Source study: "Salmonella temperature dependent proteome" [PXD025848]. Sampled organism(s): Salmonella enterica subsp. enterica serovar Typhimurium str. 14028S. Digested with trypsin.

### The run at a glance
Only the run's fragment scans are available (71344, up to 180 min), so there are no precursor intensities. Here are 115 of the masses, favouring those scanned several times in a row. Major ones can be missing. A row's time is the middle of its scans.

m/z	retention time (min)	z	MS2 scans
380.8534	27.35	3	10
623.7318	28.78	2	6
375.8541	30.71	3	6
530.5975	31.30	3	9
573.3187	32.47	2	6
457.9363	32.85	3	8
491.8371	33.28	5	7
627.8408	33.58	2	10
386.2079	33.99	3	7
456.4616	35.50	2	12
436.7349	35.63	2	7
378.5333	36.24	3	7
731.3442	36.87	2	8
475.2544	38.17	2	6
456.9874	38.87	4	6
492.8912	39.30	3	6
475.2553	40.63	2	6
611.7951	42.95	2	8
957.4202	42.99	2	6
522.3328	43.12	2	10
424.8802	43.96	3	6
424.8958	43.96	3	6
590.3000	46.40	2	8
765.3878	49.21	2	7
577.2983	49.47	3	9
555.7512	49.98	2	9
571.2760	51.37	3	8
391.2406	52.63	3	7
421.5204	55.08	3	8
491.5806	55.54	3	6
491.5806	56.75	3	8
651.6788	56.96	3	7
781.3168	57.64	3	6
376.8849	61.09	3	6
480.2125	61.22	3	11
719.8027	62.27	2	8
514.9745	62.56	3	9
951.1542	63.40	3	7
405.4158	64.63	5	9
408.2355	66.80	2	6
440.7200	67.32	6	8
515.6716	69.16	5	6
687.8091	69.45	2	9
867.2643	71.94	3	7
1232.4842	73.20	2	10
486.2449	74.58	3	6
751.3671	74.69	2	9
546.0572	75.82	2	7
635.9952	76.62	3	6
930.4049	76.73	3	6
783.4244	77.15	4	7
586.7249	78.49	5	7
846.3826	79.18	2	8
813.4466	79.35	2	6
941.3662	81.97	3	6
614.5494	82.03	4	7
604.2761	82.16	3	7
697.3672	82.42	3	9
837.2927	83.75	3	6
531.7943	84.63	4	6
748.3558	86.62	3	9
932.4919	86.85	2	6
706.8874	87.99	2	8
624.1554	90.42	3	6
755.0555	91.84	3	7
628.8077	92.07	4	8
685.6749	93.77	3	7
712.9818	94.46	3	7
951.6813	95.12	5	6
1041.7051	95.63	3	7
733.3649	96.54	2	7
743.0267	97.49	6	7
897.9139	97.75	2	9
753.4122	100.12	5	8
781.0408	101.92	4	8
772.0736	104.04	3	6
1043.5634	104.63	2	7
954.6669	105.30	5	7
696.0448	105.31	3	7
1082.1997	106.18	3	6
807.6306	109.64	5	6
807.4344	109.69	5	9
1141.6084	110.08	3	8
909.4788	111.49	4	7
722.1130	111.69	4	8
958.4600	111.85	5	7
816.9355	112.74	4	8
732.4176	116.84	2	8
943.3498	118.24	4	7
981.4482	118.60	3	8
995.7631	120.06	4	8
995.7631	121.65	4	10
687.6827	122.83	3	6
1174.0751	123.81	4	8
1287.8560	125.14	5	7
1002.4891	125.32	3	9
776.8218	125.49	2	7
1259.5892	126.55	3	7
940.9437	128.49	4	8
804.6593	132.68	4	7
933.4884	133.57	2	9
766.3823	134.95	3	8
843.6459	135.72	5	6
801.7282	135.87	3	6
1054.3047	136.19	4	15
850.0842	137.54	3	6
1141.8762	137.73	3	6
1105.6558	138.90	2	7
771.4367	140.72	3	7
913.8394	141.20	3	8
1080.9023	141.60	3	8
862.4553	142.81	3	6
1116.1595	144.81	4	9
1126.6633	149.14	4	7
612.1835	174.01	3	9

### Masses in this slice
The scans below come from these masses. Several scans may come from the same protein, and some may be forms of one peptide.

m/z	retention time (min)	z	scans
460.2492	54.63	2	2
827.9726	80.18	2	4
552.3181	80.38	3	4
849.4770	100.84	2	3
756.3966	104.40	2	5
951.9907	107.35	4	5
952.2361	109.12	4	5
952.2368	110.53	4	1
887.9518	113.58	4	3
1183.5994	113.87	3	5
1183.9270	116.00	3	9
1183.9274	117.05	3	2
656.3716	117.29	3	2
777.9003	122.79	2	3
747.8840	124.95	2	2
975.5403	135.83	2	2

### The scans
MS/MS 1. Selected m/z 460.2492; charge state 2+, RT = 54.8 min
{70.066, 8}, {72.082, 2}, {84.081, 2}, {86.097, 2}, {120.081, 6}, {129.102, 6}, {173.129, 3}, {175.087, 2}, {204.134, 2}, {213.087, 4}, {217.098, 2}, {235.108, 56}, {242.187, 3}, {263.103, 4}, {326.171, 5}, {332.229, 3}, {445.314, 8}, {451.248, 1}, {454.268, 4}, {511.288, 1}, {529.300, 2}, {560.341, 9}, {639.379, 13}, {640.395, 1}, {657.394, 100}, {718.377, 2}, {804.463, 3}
Match: DFPDLKGK (prob. 99%)
Source protein: Glutamate/aspartate import solute-binding protein (gltI, Q9ZF60)
Explained peaks:
70.066 → immonium P
84.081 → immonium K-NH3
86.097 → immonium L/I
120.081 → immonium F
129.102 → y_1-H2O
204.134 → y_2
213.087 → internal-PD
235.108 → a_2
242.187 → internal-LK
263.103 → b_2
326.171 → internal-PDL
332.229 → y_3
445.314 → y_4
451.248 → p-H2O^2
454.268 → internal-PDLK
511.288 → internal-PDLKG
560.341 → y_5
639.379 → y_6-H2O
657.394 → y_6
804.463 → y_7

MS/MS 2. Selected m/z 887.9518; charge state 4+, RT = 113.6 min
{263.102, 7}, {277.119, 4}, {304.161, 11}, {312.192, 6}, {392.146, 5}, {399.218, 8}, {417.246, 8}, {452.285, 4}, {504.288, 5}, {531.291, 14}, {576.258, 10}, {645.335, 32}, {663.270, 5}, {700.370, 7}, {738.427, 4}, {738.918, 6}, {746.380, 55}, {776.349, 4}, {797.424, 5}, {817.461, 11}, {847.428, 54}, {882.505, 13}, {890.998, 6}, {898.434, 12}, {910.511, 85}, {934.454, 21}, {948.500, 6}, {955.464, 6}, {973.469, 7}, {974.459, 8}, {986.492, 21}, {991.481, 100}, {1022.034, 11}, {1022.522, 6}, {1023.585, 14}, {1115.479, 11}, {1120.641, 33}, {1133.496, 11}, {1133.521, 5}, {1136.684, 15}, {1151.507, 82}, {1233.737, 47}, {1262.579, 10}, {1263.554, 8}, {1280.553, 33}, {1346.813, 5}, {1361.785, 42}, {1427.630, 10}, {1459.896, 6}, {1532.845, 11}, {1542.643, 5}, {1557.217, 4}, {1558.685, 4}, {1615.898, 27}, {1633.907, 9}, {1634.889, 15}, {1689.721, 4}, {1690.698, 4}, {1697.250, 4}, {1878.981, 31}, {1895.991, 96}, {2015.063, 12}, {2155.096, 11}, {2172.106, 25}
Match: LIPITSQNRIPLLQNGTFDFEC[+57.0215]GSTTNNLER (prob. 50%); alternatively LLPITSQNRIPLLQNGTFDFEC[+57.0215]GSTTNNLER (prob. 50%)
Mass alone cannot separate the I and L versions.
Source protein: Glutamate/aspartate import solute-binding protein (gltI, Q9ZF60)
Explained peaks for the first candidate:
263.102 → internal-FD
277.119 → internal-FE
304.161 → y_2
312.192 → internal-PIT
392.146 → internal-DFE
417.246 → y_3
452.285 → internal-PLLQ
531.291 → y_4
576.258 → y_10^2
645.335 → y_5
746.380 → y_6
847.428 → y_7
934.454 → y_8
973.469 → y_9-H2O
974.459 → y_9-NH3
991.481 → y_9
1023.585 → b_9
1133.496 → y_10-H2O
1136.684 → b_10
1151.507 → y_10
1233.737 → b_11
1280.553 → y_11
1346.813 → b_12
1427.630 → y_12
1459.896 → b_13
1542.643 → y_13
1689.721 → y_14

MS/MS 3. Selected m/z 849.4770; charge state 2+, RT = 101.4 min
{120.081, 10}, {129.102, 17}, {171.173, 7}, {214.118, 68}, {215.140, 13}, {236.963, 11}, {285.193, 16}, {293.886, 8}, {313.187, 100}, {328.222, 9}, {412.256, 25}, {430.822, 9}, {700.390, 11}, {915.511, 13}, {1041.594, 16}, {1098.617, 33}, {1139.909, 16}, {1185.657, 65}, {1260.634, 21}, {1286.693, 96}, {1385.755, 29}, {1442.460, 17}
Match: [+43.0058]-AVVVTSGTTSEILLHK (prob. 40%)
Source protein: Glutamate/aspartate import solute-binding protein (gltI, Q9ZF60), if the peptide is right
Explained peaks:
129.102 → y_1-H2O
214.118 → b_2
285.193 → a_3
313.187 → b_3
412.256 → b_4
1041.594 → y_9
1098.617 → y_10
1185.657 → y_11
1286.693 → y_12
1385.755 → y_13

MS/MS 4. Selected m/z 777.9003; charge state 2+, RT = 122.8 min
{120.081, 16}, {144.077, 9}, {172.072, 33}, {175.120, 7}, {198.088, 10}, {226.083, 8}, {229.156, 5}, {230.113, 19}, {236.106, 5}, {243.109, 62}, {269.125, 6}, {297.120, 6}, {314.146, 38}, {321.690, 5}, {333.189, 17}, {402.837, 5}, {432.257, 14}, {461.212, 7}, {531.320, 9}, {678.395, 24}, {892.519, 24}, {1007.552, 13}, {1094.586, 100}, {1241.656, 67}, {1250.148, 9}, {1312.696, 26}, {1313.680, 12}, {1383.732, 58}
Match: [+43.0058]-QAAFSDTIFVVGTR (prob. 80%)
Source protein: Glutamate/aspartate import solute-binding protein (gltI, Q9ZF60), if the peptide is right
Explained peaks:
120.081 → immonium F
144.077 → a_1
172.072 → b_1
175.120 → y_1
226.083 → b_2-NH3
243.109 → b_2
297.120 → b_3-NH3
314.146 → b_3
333.189 → y_3
432.257 → y_4
461.212 → b_4
531.320 → y_5
678.395 → y_6
892.519 → y_8
1007.552 → y_9
1094.586 → y_10
1241.656 → y_11
1312.696 → y_12
1383.732 → y_13

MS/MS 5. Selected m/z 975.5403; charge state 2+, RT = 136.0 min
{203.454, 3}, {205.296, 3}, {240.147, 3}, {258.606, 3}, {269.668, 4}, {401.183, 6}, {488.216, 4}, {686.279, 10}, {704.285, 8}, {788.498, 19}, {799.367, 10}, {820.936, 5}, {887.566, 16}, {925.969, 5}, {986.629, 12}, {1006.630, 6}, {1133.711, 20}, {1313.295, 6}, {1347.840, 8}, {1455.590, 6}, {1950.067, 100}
Match: [-17.0265]-QAAFSDTIFVVGTRLLTK (prob. 90%)
Source protein: Glutamate/aspartate import solute-binding protein (gltI, Q9ZF60)
Explained peaks:
401.183 → b_4
488.216 → b_5
686.279 → b_7-H2O
704.285 → b_7
788.498 → y_7
799.367 → b_8-H2O
887.566 → y_8
986.629 → y_9
1133.711 → y_10
1347.840 → y_12
1950.067 → p

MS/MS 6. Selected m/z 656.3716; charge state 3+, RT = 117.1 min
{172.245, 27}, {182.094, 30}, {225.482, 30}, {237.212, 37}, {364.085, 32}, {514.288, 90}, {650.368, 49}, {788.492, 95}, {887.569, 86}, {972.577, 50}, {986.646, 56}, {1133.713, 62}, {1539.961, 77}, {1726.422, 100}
Relative to scan 5, the neutral mass is about 17.03 Da heavier. Shared peaks include scan 5's y_7, y_8, y_9 and y_10.
Match: QAAFSDTIFVVGTRLLTK (prob. 60%)
Source protein: Glutamate/aspartate import solute-binding protein (gltI, Q9ZF60), if the peptide is right
Explained peaks:
182.094 → b_2-H2O
650.368 → p-H2O^3
788.492 → y_7
887.569 → y_8
986.646 → y_9
1133.713 → y_10

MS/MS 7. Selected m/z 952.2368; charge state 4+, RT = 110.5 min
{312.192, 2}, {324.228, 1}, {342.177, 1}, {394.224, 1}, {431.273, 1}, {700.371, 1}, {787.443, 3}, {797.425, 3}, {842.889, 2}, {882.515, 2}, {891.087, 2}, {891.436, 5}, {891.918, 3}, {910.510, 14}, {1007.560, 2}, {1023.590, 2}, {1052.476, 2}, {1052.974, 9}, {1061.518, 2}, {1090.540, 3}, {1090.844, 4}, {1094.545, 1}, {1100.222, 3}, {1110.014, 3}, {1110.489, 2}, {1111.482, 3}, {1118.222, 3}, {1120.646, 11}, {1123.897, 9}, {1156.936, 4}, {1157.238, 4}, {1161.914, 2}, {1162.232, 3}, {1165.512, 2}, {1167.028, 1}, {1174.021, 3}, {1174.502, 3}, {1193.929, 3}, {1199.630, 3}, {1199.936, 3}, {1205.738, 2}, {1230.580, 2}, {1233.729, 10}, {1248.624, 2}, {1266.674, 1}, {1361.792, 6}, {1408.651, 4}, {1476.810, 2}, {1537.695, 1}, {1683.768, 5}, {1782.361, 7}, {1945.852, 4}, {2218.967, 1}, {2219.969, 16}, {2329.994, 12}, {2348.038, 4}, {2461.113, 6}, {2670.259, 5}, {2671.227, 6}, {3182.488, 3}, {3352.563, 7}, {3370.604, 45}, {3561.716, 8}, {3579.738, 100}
Match: LIPITSQNRIPLLQNGTFDFEC[+57.0215]GSTTN[+0.9840]NLERQK (prob. 50%); alternatively LLPITSQNRIPLLQNGTFDFEC[+57.0215]GSTTN[+0.9840]NLERQK (prob. 45%)
Mass alone cannot separate the I and L versions.
Source protein: Glutamate/aspartate import solute-binding protein (gltI, Q9ZF60)
Explained peaks for the first candidate:
312.192 → internal-PIT
324.228 → b_3
394.224 → y_6^2
431.273 → y_3
787.443 → y_6
842.889 → y_14^2
1023.590 → b_9
1052.974 → y_18^2
1123.897 → y_29^3
1165.512 → y_20-NH3^2
1174.021 → y_20^2
1193.929 → y_31^3
1199.630 → b_21^2
1205.738 → a_11
1230.580 → y_21^2
1233.729 → b_11
1248.624 → y_11
1408.651 → y_12
1537.695 → y_13
2218.967 → y_19
2329.994 → y_20-NH3
2670.259 → y_23
3352.563 → y_29-NH3
3561.716 → y_31-H2O
3579.738 → y_31

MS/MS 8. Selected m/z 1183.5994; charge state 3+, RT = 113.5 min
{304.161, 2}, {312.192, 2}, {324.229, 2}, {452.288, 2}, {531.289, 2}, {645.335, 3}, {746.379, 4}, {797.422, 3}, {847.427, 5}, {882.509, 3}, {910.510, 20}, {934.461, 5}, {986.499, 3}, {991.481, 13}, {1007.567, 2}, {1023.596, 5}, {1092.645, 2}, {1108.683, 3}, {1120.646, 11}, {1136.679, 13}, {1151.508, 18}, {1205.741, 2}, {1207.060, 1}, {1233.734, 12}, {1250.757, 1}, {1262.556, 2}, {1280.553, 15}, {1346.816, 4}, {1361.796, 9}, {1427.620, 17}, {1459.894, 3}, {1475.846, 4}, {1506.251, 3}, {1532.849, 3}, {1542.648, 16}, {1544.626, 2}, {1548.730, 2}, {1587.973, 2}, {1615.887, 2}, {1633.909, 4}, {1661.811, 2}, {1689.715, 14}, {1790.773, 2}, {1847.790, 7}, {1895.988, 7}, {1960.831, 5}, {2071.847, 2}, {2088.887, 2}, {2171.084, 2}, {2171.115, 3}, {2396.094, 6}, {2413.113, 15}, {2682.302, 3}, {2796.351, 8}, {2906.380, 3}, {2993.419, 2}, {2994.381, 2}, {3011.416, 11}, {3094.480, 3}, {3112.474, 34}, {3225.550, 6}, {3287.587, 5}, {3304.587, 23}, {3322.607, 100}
Match: LIPITSQNRIPLLQNGTFDFEC[+57.0215]GSTTNNLER (prob. 50%); alternatively LLPITSQNRIPLLQNGTFDFEC[+57.0215]GSTTNNLER (prob. 50%)
Mass alone cannot separate the I and L versions.
Source protein: Glutamate/aspartate import solute-binding protein (gltI, Q9ZF60)
Explained peaks for the first candidate:
304.161 → y_2
312.192 → internal-PIT
324.229 → b_3
452.288 → internal-PLLQ
531.289 → y_4
645.335 → y_5
746.379 → y_6
847.427 → y_7
934.461 → y_8
991.481 → y_9
1023.596 → b_9
1108.683 → a_10
1136.679 → b_10
1151.508 → y_10
1205.741 → a_11
1207.060 → y_21^2
1233.734 → b_11
1280.553 → y_11
1346.816 → b_12
1427.620 → y_12
1459.894 → b_13
1542.648 → y_13
1587.973 → b_14
1661.811 → y_29^2
1689.715 → y_14
1790.773 → y_15
1847.790 → y_16
2396.094 → y_21-NH3
2413.113 → y_21
2682.302 → y_23
2796.351 → y_24
2906.380 → y_25-H2O
2993.419 → y_26-H2O
2994.381 → y_26-NH3
3011.416 → y_26
3094.480 → y_27-H2O
3112.474 → y_27
3225.550 → y_28
3304.587 → y_29-H2O
3322.607 → y_29

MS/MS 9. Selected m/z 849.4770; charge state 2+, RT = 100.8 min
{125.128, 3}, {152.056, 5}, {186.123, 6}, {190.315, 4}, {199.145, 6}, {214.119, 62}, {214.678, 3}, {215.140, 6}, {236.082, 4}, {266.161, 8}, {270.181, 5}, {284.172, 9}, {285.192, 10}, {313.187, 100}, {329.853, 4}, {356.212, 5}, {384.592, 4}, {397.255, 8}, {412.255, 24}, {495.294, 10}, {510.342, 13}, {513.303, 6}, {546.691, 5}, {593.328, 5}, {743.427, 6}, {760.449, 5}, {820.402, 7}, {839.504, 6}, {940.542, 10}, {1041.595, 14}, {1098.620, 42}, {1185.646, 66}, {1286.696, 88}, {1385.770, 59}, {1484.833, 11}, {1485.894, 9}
Match: [+43.0058]-AVVVTSGTTSEILLHK (prob. 90%)
Source protein: Glutamate/aspartate import solute-binding protein (gltI, Q9ZF60)
Explained peaks:
186.123 → a_2
199.145 → internal-VV
214.119 → b_2
266.161 → y_2-H2O
284.172 → y_2
285.192 → a_3
313.187 → b_3
397.255 → y_3
412.255 → b_4
495.294 → b_5-H2O
510.342 → y_4
513.303 → b_5
593.328 → y_11^2
839.504 → y_7
940.542 → y_8
1041.595 → y_9
1098.620 → y_10
1185.646 → y_11
1286.696 → y_12
1385.770 → y_13
1484.833 → y_14

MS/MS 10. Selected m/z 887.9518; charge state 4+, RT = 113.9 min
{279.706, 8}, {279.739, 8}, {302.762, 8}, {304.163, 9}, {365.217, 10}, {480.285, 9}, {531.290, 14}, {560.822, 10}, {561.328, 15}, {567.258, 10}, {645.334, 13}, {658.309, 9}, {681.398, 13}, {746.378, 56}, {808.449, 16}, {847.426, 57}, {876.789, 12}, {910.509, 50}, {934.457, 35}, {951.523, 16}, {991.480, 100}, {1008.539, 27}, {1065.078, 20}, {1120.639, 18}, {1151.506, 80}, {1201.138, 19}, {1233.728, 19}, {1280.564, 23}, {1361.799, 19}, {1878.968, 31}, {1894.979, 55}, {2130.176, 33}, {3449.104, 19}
Match: LIPITSQNRIPLLQNGTFDFEC[+57.0215]GSTTNNLER (prob. 45%); alternatively LLPITSQNRIPLLQNGTFDFEC[+57.0215]GSTTNNLER (prob. 45%)
Mass alone cannot separate the I and L versions.
Source protein: Glutamate/aspartate import solute-binding protein (gltI, Q9ZF60)
Explained peaks for the first candidate:
304.163 → y_2
531.290 → y_4
567.258 → y_10-H2O^2
645.334 → y_5
746.378 → y_6
847.426 → y_7
934.457 → y_8
991.480 → y_9
1151.506 → y_10
1233.728 → b_11
1280.564 → y_11

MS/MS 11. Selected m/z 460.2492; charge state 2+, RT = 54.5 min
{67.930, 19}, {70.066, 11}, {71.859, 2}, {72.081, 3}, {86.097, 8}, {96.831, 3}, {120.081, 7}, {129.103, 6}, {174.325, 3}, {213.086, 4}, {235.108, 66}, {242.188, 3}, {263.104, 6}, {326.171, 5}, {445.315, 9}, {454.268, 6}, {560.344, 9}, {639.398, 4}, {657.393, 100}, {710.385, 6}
Same precursor as scan 1 and at about the same time. Shared peaks include scan 1's b_2, y_4, y_5 and y_6.
Match: DFPDLKGK (prob. 90%)
Source protein: Glutamate/aspartate import solute-binding protein (gltI, Q9ZF60)
Explained peaks:
70.066 → immonium P
86.097 → immonium L/I
120.081 → immonium F
129.103 → y_1-H2O
213.086 → internal-PD
235.108 → a_2
242.188 → internal-LK
263.104 → b_2
326.171 → internal-PDL
445.315 → y_4
454.268 → internal-PDLK
560.344 → y_5
657.393 → y_6

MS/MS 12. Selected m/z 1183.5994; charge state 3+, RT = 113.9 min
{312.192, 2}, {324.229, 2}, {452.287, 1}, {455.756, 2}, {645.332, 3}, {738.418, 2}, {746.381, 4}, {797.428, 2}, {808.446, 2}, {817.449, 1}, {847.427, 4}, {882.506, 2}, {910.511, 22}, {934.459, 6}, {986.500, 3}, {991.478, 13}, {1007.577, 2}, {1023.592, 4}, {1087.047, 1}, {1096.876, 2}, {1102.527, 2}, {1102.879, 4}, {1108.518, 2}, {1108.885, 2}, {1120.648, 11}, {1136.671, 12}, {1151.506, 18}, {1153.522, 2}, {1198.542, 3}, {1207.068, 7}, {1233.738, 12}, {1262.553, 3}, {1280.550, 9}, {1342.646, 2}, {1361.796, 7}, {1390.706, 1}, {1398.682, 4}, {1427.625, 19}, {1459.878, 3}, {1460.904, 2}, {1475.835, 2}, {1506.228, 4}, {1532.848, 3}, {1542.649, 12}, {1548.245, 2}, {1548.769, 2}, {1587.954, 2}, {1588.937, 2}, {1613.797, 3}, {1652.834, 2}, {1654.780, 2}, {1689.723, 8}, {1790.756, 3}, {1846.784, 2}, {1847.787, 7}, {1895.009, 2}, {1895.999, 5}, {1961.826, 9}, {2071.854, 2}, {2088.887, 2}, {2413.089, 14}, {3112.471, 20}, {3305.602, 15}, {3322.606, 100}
Match: LIPITSQNRIPLLQNGTFDFEC[+57.0215]GSTTNNLER (prob. 50%); alternatively LLPITSQNRIPLLQNGTFDFEC[+57.0215]GSTTNNLER (prob. 50%)
Mass alone cannot separate the I and L versions.
Source protein: Glutamate/aspartate import solute-binding protein (gltI, Q9ZF60)
Explained peaks for the first candidate:
312.192 → internal-PIT
324.229 → b_3
452.287 → internal-PLLQ
645.332 → y_5
746.381 → y_6
847.427 → y_7
934.459 → y_8
991.478 → y_9
1023.592 → b_9
1136.671 → b_10
1151.506 → y_10
1198.542 → y_21-NH3^2
1207.068 → y_21^2
1233.738 → b_11
1262.553 → y_11-H2O
1280.550 → y_11
1398.682 → y_24^2
1427.625 → y_12
1459.878 → b_13
1506.228 → y_26^2
1542.649 → y_13
1548.245 → y_27-NH3^2
1587.954 → b_14
1689.723 → y_14
1790.756 → y_15
1847.787 → y_16
1961.826 → y_17
2071.854 → y_18-H2O
2413.089 → y_21
3112.471 → y_27
3305.602 → y_29-NH3
3322.606 → y_29

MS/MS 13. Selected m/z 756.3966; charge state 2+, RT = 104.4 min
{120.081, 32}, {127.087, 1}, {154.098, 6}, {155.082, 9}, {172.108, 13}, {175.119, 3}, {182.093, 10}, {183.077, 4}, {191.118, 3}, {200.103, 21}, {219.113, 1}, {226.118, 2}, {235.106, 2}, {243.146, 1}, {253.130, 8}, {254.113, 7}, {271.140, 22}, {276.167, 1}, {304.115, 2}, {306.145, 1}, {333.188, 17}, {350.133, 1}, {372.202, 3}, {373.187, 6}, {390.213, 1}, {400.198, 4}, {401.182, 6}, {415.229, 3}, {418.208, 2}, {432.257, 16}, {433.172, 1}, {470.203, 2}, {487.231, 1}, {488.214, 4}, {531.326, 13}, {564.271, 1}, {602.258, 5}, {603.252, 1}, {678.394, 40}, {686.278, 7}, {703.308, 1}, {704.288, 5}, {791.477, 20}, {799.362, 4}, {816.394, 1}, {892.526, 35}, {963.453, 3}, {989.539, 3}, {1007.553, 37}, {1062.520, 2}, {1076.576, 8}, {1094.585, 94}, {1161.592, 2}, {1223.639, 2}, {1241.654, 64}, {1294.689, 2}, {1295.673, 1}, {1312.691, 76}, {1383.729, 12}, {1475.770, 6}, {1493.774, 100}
Match: QAAFSDTIFVVGTR (prob. 99%)
Source protein: Glutamate/aspartate import solute-binding protein (gltI, Q9ZF60)
Explained peaks:
120.081 → immonium F
172.108 → a_2
175.119 → y_1
182.093 → b_2-H2O
183.077 → b_2-NH3
191.118 → internal-AF-CO
200.103 → b_2
219.113 → internal-AF
235.106 → internal-FS
243.146 → a_3
253.130 → b_3-H2O
254.113 → b_3-NH3
271.140 → b_3
276.167 → y_2
304.115 → internal-SDT
306.145 → internal-AFS
333.188 → y_3
350.133 → internal-FSD
390.213 → a_4
400.198 → b_4-H2O
401.182 → b_4-NH3
415.229 → y_4-NH3
418.208 → b_4
432.257 → y_4
487.231 → b_5-H2O
488.214 → b_5-NH3
531.326 → y_5
602.258 → b_6-H2O
678.394 → y_6
703.308 → b_7-H2O
704.288 → b_7-NH3
791.477 → y_7
816.394 → b_8-H2O
892.526 → y_8
963.453 → b_9-H2O
989.539 → y_9-H2O
1007.553 → y_9
1062.520 → b_10-H2O
1076.576 → y_10-H2O
1094.585 → y_10
1161.592 → b_11-H2O
1223.639 → y_11-H2O
1241.654 → y_11
1294.689 → y_12-H2O
1295.673 → y_12-NH3
1312.691 → y_12
1383.729 → y_13

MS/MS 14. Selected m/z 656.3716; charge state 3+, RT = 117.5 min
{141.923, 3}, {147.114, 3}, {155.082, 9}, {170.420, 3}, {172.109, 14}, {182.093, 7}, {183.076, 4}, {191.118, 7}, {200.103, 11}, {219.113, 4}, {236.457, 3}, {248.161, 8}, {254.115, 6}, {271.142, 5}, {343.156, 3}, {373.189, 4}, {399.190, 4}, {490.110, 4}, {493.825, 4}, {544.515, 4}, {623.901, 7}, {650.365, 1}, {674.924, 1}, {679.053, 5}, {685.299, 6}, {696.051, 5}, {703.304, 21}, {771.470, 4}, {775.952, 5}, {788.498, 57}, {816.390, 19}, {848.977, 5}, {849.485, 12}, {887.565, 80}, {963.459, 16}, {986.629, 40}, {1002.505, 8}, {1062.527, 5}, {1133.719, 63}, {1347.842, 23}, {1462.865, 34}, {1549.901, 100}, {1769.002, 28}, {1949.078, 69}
Relative to scan 5, the neutral mass is about 17.03 Da heavier. Recurring here: scan 5's y_7, y_8, y_9, y_10 and y_12.
Match: QAAFSDTIFVVGTRLLTK (prob. 99%)
Source protein: Glutamate/aspartate import solute-binding protein (gltI, Q9ZF60)
Explained peaks:
147.114 → y_1
172.109 → a_2
182.093 → b_2-H2O
183.076 → b_2-NH3
191.118 → internal-AF-CO
200.103 → b_2
219.113 → internal-AF
248.161 → y_2
254.115 → b_3-NH3
271.142 → b_3
493.825 → y_9^2
623.901 → y_11^2
650.365 → p-H2O^3
703.304 → b_7-H2O
771.470 → y_7-NH3
788.498 → y_7
816.390 → b_8-H2O
848.977 → y_15^2
887.565 → y_8
963.459 → b_9-H2O
986.629 → y_9
1062.527 → b_10-H2O
1133.719 → y_10
1347.842 → y_12
1462.865 → y_13
1549.901 → y_14

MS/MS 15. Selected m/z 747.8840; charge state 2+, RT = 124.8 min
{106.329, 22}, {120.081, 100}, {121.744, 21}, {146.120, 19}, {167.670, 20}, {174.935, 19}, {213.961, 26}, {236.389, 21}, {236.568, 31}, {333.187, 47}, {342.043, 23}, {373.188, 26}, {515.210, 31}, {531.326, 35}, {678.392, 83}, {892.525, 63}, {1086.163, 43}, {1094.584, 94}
Relative to scan 13, the neutral mass is about 17.03 Da lighter. The peaks in common include that scan's y_3, y_5, y_6, y_8 and y_10.
Match: [-17.0265]-QAAFSDTIFVVGTR (prob. 90%)
Source protein: Glutamate/aspartate import solute-binding protein (gltI, Q9ZF60)
Explained peaks:
120.081 → immonium F
333.187 → y_3
531.326 → y_5
678.392 → y_6
892.525 → y_8
1094.584 → y_10

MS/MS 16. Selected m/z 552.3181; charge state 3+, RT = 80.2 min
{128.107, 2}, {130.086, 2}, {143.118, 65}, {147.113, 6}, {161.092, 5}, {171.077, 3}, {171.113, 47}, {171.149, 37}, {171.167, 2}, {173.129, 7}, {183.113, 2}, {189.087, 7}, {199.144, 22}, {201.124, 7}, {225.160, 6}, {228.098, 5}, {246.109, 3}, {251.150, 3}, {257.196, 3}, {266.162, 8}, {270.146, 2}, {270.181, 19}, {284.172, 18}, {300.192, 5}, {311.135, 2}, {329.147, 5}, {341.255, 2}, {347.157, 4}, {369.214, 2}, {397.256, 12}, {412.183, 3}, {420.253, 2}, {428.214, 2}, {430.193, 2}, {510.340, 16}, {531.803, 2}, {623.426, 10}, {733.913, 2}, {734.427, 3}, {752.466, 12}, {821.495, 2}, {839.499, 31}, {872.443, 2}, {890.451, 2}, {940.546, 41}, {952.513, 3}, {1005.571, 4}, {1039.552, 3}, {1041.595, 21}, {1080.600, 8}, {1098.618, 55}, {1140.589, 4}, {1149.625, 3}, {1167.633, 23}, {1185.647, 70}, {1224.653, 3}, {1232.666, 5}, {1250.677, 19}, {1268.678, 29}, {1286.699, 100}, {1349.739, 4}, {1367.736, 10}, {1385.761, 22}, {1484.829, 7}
Relative to scan 9, this peptide measures about 43.01 Da lighter. Recurring here: that scan's y_7, y_8, y_9, y_10, y_11, y_12, y_13 and y_14. Moved by the same mass: scan 9's b_2 to 171.113, b_3 to 270.181.
Match: AVVVTSGTTSEILLHK (prob. 99%)
Source protein: Glutamate/aspartate import solute-binding protein (gltI, Q9ZF60)
Explained peaks:
130.086 → y_1-NH3
143.118 → a_2
147.113 → y_1
161.092 → internal-TS-CO
171.077 → internal-TS-H2O
171.113 → b_2
171.149 → internal-VV-CO
173.129 → internal-VT-CO
183.113 → internal-VT-H2O
189.087 → internal-TS
199.144 → internal-VV
201.124 → internal-VT
228.098 → internal-TSG-H2O
246.109 → internal-TSG
251.150 → internal-LH
266.162 → y_2-H2O
270.181 → b_3
284.172 → y_2
300.192 → internal-VVT
347.157 → internal-TSGT
397.256 → y_3
420.253 → y_7^2
510.340 → y_4
623.426 → y_5
733.913 → y_14-H2O^2
752.466 → y_6
821.495 → y_7-H2O
839.499 → y_7
940.546 → y_8
1041.595 → y_9
1080.600 → y_10-H2O
1098.618 → y_10
1167.633 → y_11-H2O
1185.647 → y_11
1268.678 → y_12-H2O
1286.699 → y_12
1385.761 → y_13
1484.829 → y_14

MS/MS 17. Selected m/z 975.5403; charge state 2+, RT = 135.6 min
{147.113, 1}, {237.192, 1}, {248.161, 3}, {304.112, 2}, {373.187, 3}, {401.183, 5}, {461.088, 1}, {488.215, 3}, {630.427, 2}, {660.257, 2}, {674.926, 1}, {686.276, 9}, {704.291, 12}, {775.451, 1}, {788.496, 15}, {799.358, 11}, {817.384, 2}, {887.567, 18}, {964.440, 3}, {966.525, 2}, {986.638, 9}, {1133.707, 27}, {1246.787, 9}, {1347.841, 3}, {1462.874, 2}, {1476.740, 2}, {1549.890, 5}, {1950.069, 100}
Same precursor as scan 5 and at about the same time. Shared peaks include that scan's b_4, b_5, b_7, y_7, y_8, y_9, y_10 and y_12.
Match: [-17.0265]-QAAFSDTIFVVGTRLLTK (prob. 99%)
Source protein: Glutamate/aspartate import solute-binding protein (gltI, Q9ZF60)
Explained peaks:
147.113 → y_1
248.161 → y_2
304.112 → internal-SDT
373.187 → a_4
401.183 → b_4
488.215 → b_5
630.427 → y_5
686.276 → b_7-H2O
704.291 → b_7
775.451 → y_14^2
788.496 → y_7
799.358 → b_8-H2O
817.384 → b_8
887.567 → y_8
964.440 → b_9
966.525 → p-H2O^2
986.638 → y_9
1133.707 → y_10
1246.787 → y_11
1347.841 → y_12
1462.874 → y_13
1476.740 → b_14
1549.890 → y_14
1950.069 → p

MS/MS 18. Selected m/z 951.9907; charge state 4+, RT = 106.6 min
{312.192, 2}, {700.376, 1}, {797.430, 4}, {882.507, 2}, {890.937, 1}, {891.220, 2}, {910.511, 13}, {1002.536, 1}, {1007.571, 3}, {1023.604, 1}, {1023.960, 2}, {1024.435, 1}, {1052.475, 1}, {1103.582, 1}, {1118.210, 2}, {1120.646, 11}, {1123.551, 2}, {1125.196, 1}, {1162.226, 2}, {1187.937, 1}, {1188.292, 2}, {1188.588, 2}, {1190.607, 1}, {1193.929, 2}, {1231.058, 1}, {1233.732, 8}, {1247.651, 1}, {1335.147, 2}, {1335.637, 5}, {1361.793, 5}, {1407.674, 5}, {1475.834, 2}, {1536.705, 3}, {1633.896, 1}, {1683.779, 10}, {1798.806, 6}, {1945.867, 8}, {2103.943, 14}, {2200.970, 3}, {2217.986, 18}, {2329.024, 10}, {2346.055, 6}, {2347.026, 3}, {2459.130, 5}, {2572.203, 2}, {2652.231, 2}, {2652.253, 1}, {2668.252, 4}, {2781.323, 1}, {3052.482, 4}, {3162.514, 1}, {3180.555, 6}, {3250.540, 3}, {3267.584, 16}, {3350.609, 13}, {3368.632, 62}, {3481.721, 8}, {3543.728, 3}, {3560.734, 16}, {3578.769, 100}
Match: LIPITSQNRIPLLQNGTFDFEC[+57.0215]GSTTNNLERQK (prob. 50%); alternatively LLPITSQNRIPLLQNGTFDFEC[+57.0215]GSTTNNLERQK (prob. 50%)
Mass alone cannot separate the I and L versions.
Source protein: Glutamate/aspartate import solute-binding protein (gltI, Q9ZF60)
Explained peaks for the first candidate:
312.192 → internal-PIT
1002.536 → y_8
1023.604 → b_9
1023.960 → y_17^2
1052.475 → y_18^2
1103.582 → y_9
1123.551 → y_29^3
1190.607 → y_10
1233.732 → b_11
1335.147 → y_23^2
1335.637 → y_23^2 13C
1407.674 → y_12
1536.705 → y_13
1683.779 → y_14
1798.806 → y_15
1945.867 → y_16
2103.943 → y_18
2200.970 → y_19-NH3
2217.986 → y_19
2329.024 → y_20-NH3
2346.055 → y_20
2459.130 → y_21
2572.203 → y_22
2652.231 → y_23-NH3
3052.482 → y_26
3180.555 → y_27
3250.540 → y_28-NH3
3267.584 → y_28
3350.609 → y_29-H2O
3368.632 → y_29
3481.721 → y_30
3560.734 → y_31-H2O
3578.769 → y_31

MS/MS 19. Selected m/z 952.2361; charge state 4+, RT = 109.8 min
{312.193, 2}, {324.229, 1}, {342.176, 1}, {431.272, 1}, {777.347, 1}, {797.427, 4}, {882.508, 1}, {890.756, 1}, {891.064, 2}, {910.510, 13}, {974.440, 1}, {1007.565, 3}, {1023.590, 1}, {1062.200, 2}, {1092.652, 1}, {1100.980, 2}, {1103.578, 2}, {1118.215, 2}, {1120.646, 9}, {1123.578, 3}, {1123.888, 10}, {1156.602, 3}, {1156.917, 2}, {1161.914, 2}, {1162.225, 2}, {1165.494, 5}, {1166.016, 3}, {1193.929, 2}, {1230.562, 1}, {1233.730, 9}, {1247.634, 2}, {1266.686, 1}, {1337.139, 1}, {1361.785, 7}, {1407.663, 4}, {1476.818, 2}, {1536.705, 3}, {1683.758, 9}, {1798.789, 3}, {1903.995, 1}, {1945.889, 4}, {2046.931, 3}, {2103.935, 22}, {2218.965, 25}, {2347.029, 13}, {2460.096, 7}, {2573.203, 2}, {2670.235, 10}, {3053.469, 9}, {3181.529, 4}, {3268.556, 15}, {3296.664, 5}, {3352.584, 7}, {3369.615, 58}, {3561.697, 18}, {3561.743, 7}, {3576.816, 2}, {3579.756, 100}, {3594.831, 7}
Match: LIPITSQNRIPLLQN[+0.9840]GTFDFEC[+57.0215]GSTTNNLERQK (prob. 50%); alternatively LLPITSQNRIPLLQN[+0.9840]GTFDFEC[+57.0215]GSTTNNLERQK (prob. 50%)
Mass alone cannot separate the I and L versions.
Source protein: Glutamate/aspartate import solute-binding protein (gltI, Q9ZF60)
Explained peaks for the first candidate:
312.193 → internal-PIT
324.229 → b_3
342.176 → internal-NNL
431.272 → y_3
890.756 → y_23^3
1023.590 → b_9
1100.980 → y_19-H2O^2
1103.578 → y_9
1123.888 → y_29^3
1165.494 → y_20-NH3^2
1193.929 → y_31^3
1230.562 → y_21^2
1233.730 → b_11
1247.634 → y_11
1407.663 → y_12
1536.705 → y_13
1683.758 → y_14
1798.789 → y_15
1945.889 → y_16
2046.931 → y_17
2103.935 → y_18
2218.965 → y_19
2347.029 → y_20
2460.096 → y_21
2573.203 → y_22
2670.235 → y_23
3053.469 → y_26
3181.529 → y_27
3268.556 → y_28
3352.584 → y_29-NH3
3369.615 → y_29
3561.743 → y_31-H2O
3579.756 → y_31

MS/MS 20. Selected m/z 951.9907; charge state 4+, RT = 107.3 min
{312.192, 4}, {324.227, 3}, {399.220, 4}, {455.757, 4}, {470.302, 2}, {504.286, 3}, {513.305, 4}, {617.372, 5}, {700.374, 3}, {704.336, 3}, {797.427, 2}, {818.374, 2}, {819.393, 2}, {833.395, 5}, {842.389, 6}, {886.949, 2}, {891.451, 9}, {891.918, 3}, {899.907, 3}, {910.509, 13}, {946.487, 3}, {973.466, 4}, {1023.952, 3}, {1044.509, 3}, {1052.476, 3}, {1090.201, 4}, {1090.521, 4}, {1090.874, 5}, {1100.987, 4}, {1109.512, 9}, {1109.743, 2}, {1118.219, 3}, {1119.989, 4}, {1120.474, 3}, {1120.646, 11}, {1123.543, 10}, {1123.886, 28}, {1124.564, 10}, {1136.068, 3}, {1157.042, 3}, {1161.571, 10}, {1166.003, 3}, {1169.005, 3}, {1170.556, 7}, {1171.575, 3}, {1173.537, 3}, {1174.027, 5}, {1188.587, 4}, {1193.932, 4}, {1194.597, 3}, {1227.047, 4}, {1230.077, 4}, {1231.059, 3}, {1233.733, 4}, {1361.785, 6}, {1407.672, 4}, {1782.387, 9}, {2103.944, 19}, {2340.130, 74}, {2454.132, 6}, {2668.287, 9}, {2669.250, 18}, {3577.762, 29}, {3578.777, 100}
Match: LIPITSQNRIPLLQNGTFDFEC[+57.0215]GSTTNNLERQK (prob. 45%); alternatively LLPITSQNRIPLLQNGTFDFEC[+57.0215]GSTTNNLERQK (prob. 45%)
Mass alone cannot separate the I and L versions.
Source protein: Glutamate/aspartate import solute-binding protein (gltI, Q9ZF60)
Explained peaks for the first candidate:
312.192 → internal-PIT
324.227 → b_3
617.372 → b_11^2
704.336 → y_12^2
833.395 → y_14-H2O^2
842.389 → y_14^2
899.907 → y_15^2
1023.952 → y_17^2
1052.476 → y_18^2
1100.987 → y_19-NH3^2
1109.512 → y_19^2
1123.543 → y_29^3
1123.886 → y_29^3 13C
1173.537 → y_20^2
1230.077 → y_21^2
1233.733 → b_11
1407.672 → y_12
2103.944 → y_18
2669.250 → y_23
3578.777 → y_31

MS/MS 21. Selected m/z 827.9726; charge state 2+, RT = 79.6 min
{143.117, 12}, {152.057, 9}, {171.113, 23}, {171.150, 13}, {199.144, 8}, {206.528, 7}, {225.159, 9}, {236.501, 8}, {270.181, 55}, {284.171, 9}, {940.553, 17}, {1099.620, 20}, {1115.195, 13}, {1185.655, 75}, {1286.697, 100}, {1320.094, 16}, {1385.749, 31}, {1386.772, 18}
Same neutral mass as scan 16, at another charge. Recurring here: scan 16's b_2, b_3, y_2, y_8, y_11, y_12 and y_13.
Match: AVVVTSGTTSEILLHK (prob. 90%)
Source protein: Glutamate/aspartate import solute-binding protein (gltI, Q9ZF60)
Explained peaks:
143.117 → a_2
171.113 → b_2
171.150 → internal-VV-CO
199.144 → internal-VV
270.181 → b_3
284.171 → y_2
940.553 → y_8
1185.655 → y_11
1286.697 → y_12
1385.749 → y_13

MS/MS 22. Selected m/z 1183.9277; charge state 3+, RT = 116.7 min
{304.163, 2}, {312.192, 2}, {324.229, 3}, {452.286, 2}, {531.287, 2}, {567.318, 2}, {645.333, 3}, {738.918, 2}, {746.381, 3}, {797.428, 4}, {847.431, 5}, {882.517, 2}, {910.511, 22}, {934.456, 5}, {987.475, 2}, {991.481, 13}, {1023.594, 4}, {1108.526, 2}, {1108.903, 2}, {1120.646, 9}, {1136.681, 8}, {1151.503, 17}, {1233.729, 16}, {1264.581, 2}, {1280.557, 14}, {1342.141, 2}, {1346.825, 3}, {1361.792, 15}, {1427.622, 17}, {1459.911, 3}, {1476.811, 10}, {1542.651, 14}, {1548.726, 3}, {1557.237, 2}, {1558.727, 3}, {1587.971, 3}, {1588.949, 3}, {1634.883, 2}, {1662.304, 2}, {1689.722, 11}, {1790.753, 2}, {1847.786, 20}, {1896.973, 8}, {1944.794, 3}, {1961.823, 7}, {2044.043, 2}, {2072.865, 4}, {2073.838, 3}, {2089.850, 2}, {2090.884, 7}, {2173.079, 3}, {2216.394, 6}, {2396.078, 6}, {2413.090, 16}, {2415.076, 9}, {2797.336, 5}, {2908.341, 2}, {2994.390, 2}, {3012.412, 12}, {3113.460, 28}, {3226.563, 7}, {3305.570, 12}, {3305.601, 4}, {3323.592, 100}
Match: LIPITSQNRIPLLQN[+0.9840]GTFDFEC[+57.0215]GSTTNNLER (prob. 60%); alternatively LIPITSQNRIPLLQ[+0.9840]NGTFDFEC[+57.0215]GSTTNNLER (prob. 20%); alternatively LLPITSQNRIPLLQ[+0.9840]NGTFDFEC[+57.0215]GSTTNNLER (prob. 20%)
Source protein: Glutamate/aspartate import solute-binding protein (gltI, Q9ZF60)
Explained peaks for the first candidate:
304.163 → y_2
312.192 → internal-PIT
324.229 → b_3
452.286 → internal-PLLQ
531.287 → y_4
567.318 → internal-PLLQN[+0.9840]
645.333 → y_5
746.381 → y_6
847.431 → y_7
934.456 → y_8
991.481 → y_9
1023.594 → b_9
1136.681 → b_10
1151.503 → y_10
1233.729 → b_11
1280.557 → y_11
1342.141 → y_23^2
1346.825 → b_12
1427.622 → y_12
1459.911 → b_13
1542.651 → y_13
1548.726 → y_27-NH3^2
1557.237 → y_27^2
1587.971 → b_14
1662.304 → y_29^2
1689.722 → y_14
1790.753 → y_15
1847.786 → y_16
1944.794 → y_17-H2O
2072.865 → y_18-H2O
2073.838 → y_18-NH3
2090.884 → y_18
2396.078 → y_21-H2O
2797.336 → y_24
2908.341 → y_25-NH3
2994.390 → y_26-H2O
3012.412 → y_26
3113.460 → y_27
3226.563 → y_28
3305.570 → y_29-H2O
3323.592 → y_29

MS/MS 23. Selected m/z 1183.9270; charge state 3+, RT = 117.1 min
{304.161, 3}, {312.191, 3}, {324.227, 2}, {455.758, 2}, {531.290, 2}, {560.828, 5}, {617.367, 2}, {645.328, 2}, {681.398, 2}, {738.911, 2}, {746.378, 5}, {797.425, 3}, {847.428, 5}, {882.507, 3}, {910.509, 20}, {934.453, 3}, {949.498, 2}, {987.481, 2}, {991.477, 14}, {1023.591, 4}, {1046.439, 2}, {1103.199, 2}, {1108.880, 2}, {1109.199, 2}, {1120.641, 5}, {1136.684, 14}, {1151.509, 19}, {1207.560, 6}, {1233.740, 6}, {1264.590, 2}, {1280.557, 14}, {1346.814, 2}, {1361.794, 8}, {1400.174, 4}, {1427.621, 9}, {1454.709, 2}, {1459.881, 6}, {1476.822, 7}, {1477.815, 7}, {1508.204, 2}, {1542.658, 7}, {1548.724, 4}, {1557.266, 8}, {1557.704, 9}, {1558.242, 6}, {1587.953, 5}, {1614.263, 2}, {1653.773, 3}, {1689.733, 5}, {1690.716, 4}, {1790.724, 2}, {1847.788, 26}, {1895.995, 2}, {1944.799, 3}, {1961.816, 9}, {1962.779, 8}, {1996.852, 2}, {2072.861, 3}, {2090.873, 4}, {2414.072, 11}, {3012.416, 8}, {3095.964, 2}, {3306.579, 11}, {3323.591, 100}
Match: LIPITSQNRIPLLQN[+0.9840]GTFDFEC[+57.0215]GSTTNNLER (prob. 50%); alternatively LLPITSQNRIPLLQN[+0.9840]GTFDFEC[+57.0215]GSTTNNLER (prob. 50%)
Mass alone cannot separate the I and L versions.
Source protein: Glutamate/aspartate import solute-binding protein (gltI, Q9ZF60)
Explained peaks for the first candidate:
304.161 → y_2
312.191 → internal-PIT
324.227 → b_3
531.290 → y_4
617.367 → b_11^2
645.328 → y_5
746.378 → y_6
847.428 → y_7
934.453 → y_8
991.477 → y_9
1023.591 → b_9
1136.684 → b_10
1151.509 → y_10
1207.560 → y_21^2
1233.740 → b_11
1280.557 → y_11
1346.814 → b_12
1427.621 → y_12
1459.881 → b_13
1542.658 → y_13
1548.724 → y_27-NH3^2
1558.242 → b_28-H2O^2
1587.953 → b_14
1653.773 → y_29-NH3^2
1689.733 → y_14
1847.788 → y_16
1944.799 → y_17-H2O
2072.861 → y_18-H2O
2090.873 → y_18
2414.072 → y_21
3012.416 → y_26
3306.579 → y_29-NH3
3323.591 → y_29

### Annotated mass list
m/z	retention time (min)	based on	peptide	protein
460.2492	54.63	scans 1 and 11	DFPDLKGK	gltI
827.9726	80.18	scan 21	AVVVTSGTTSEILLHK	gltI
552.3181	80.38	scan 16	AVVVTSGTTSEILLHK	gltI
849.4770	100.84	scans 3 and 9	[+43.0058]-AVVVTSGTTSEILLHK	gltI
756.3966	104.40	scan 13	QAAFSDTIFVVGTR	gltI
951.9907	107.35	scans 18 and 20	LIPITSQNRIPLLQNGTFDFEC[+57.0215]GSTTNNLERQK (I or L uncertain)	gltI
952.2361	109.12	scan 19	LIPITSQNRIPLLQN[+0.9840]GTFDFEC[+57.0215]GSTTNNLERQK (I or L uncertain)	gltI
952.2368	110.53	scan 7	LIPITSQNRIPLLQNGTFDFEC[+57.0215]GSTTN[+0.9840]NLERQK (I or L uncertain)	gltI
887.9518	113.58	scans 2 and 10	LIPITSQNRIPLLQNGTFDFEC[+57.0215]GSTTNNLER (I or L uncertain)	gltI
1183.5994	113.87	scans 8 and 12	LIPITSQNRIPLLQNGTFDFEC[+57.0215]GSTTNNLER (I or L uncertain)	gltI
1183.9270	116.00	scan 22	LIPITSQNRIPLLQN[+0.9840]GTFDFEC[+57.0215]GSTTNNLER (site uncertain)	gltI
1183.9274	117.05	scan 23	LIPITSQNRIPLLQN[+0.9840]GTFDFEC[+57.0215]GSTTNNLER (I or L uncertain)	gltI
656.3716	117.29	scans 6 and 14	QAAFSDTIFVVGTRLLTK	gltI
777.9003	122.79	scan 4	[+43.0058]-QAAFSDTIFVVGTR (uncertain)	gltI, if the peptide is right
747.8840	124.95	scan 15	[-17.0265]-QAAFSDTIFVVGTR	gltI
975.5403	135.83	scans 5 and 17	[-17.0265]-QAAFSDTIFVVGTRLLTK	gltI

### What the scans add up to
- Scans 1, 2, 5, 7, 8, 9, 10, 11, 12, 13, 14, 15, 16, 17, 18, 19, 20, 21, 22 and 23: 6 peptides of Glutamate/aspartate import solute-binding protein (gltI, Q9ZF60). These scans cover residues 90-140 and 147-170 of its 302 residues. Scans 3, 4 and 6 may belong here too.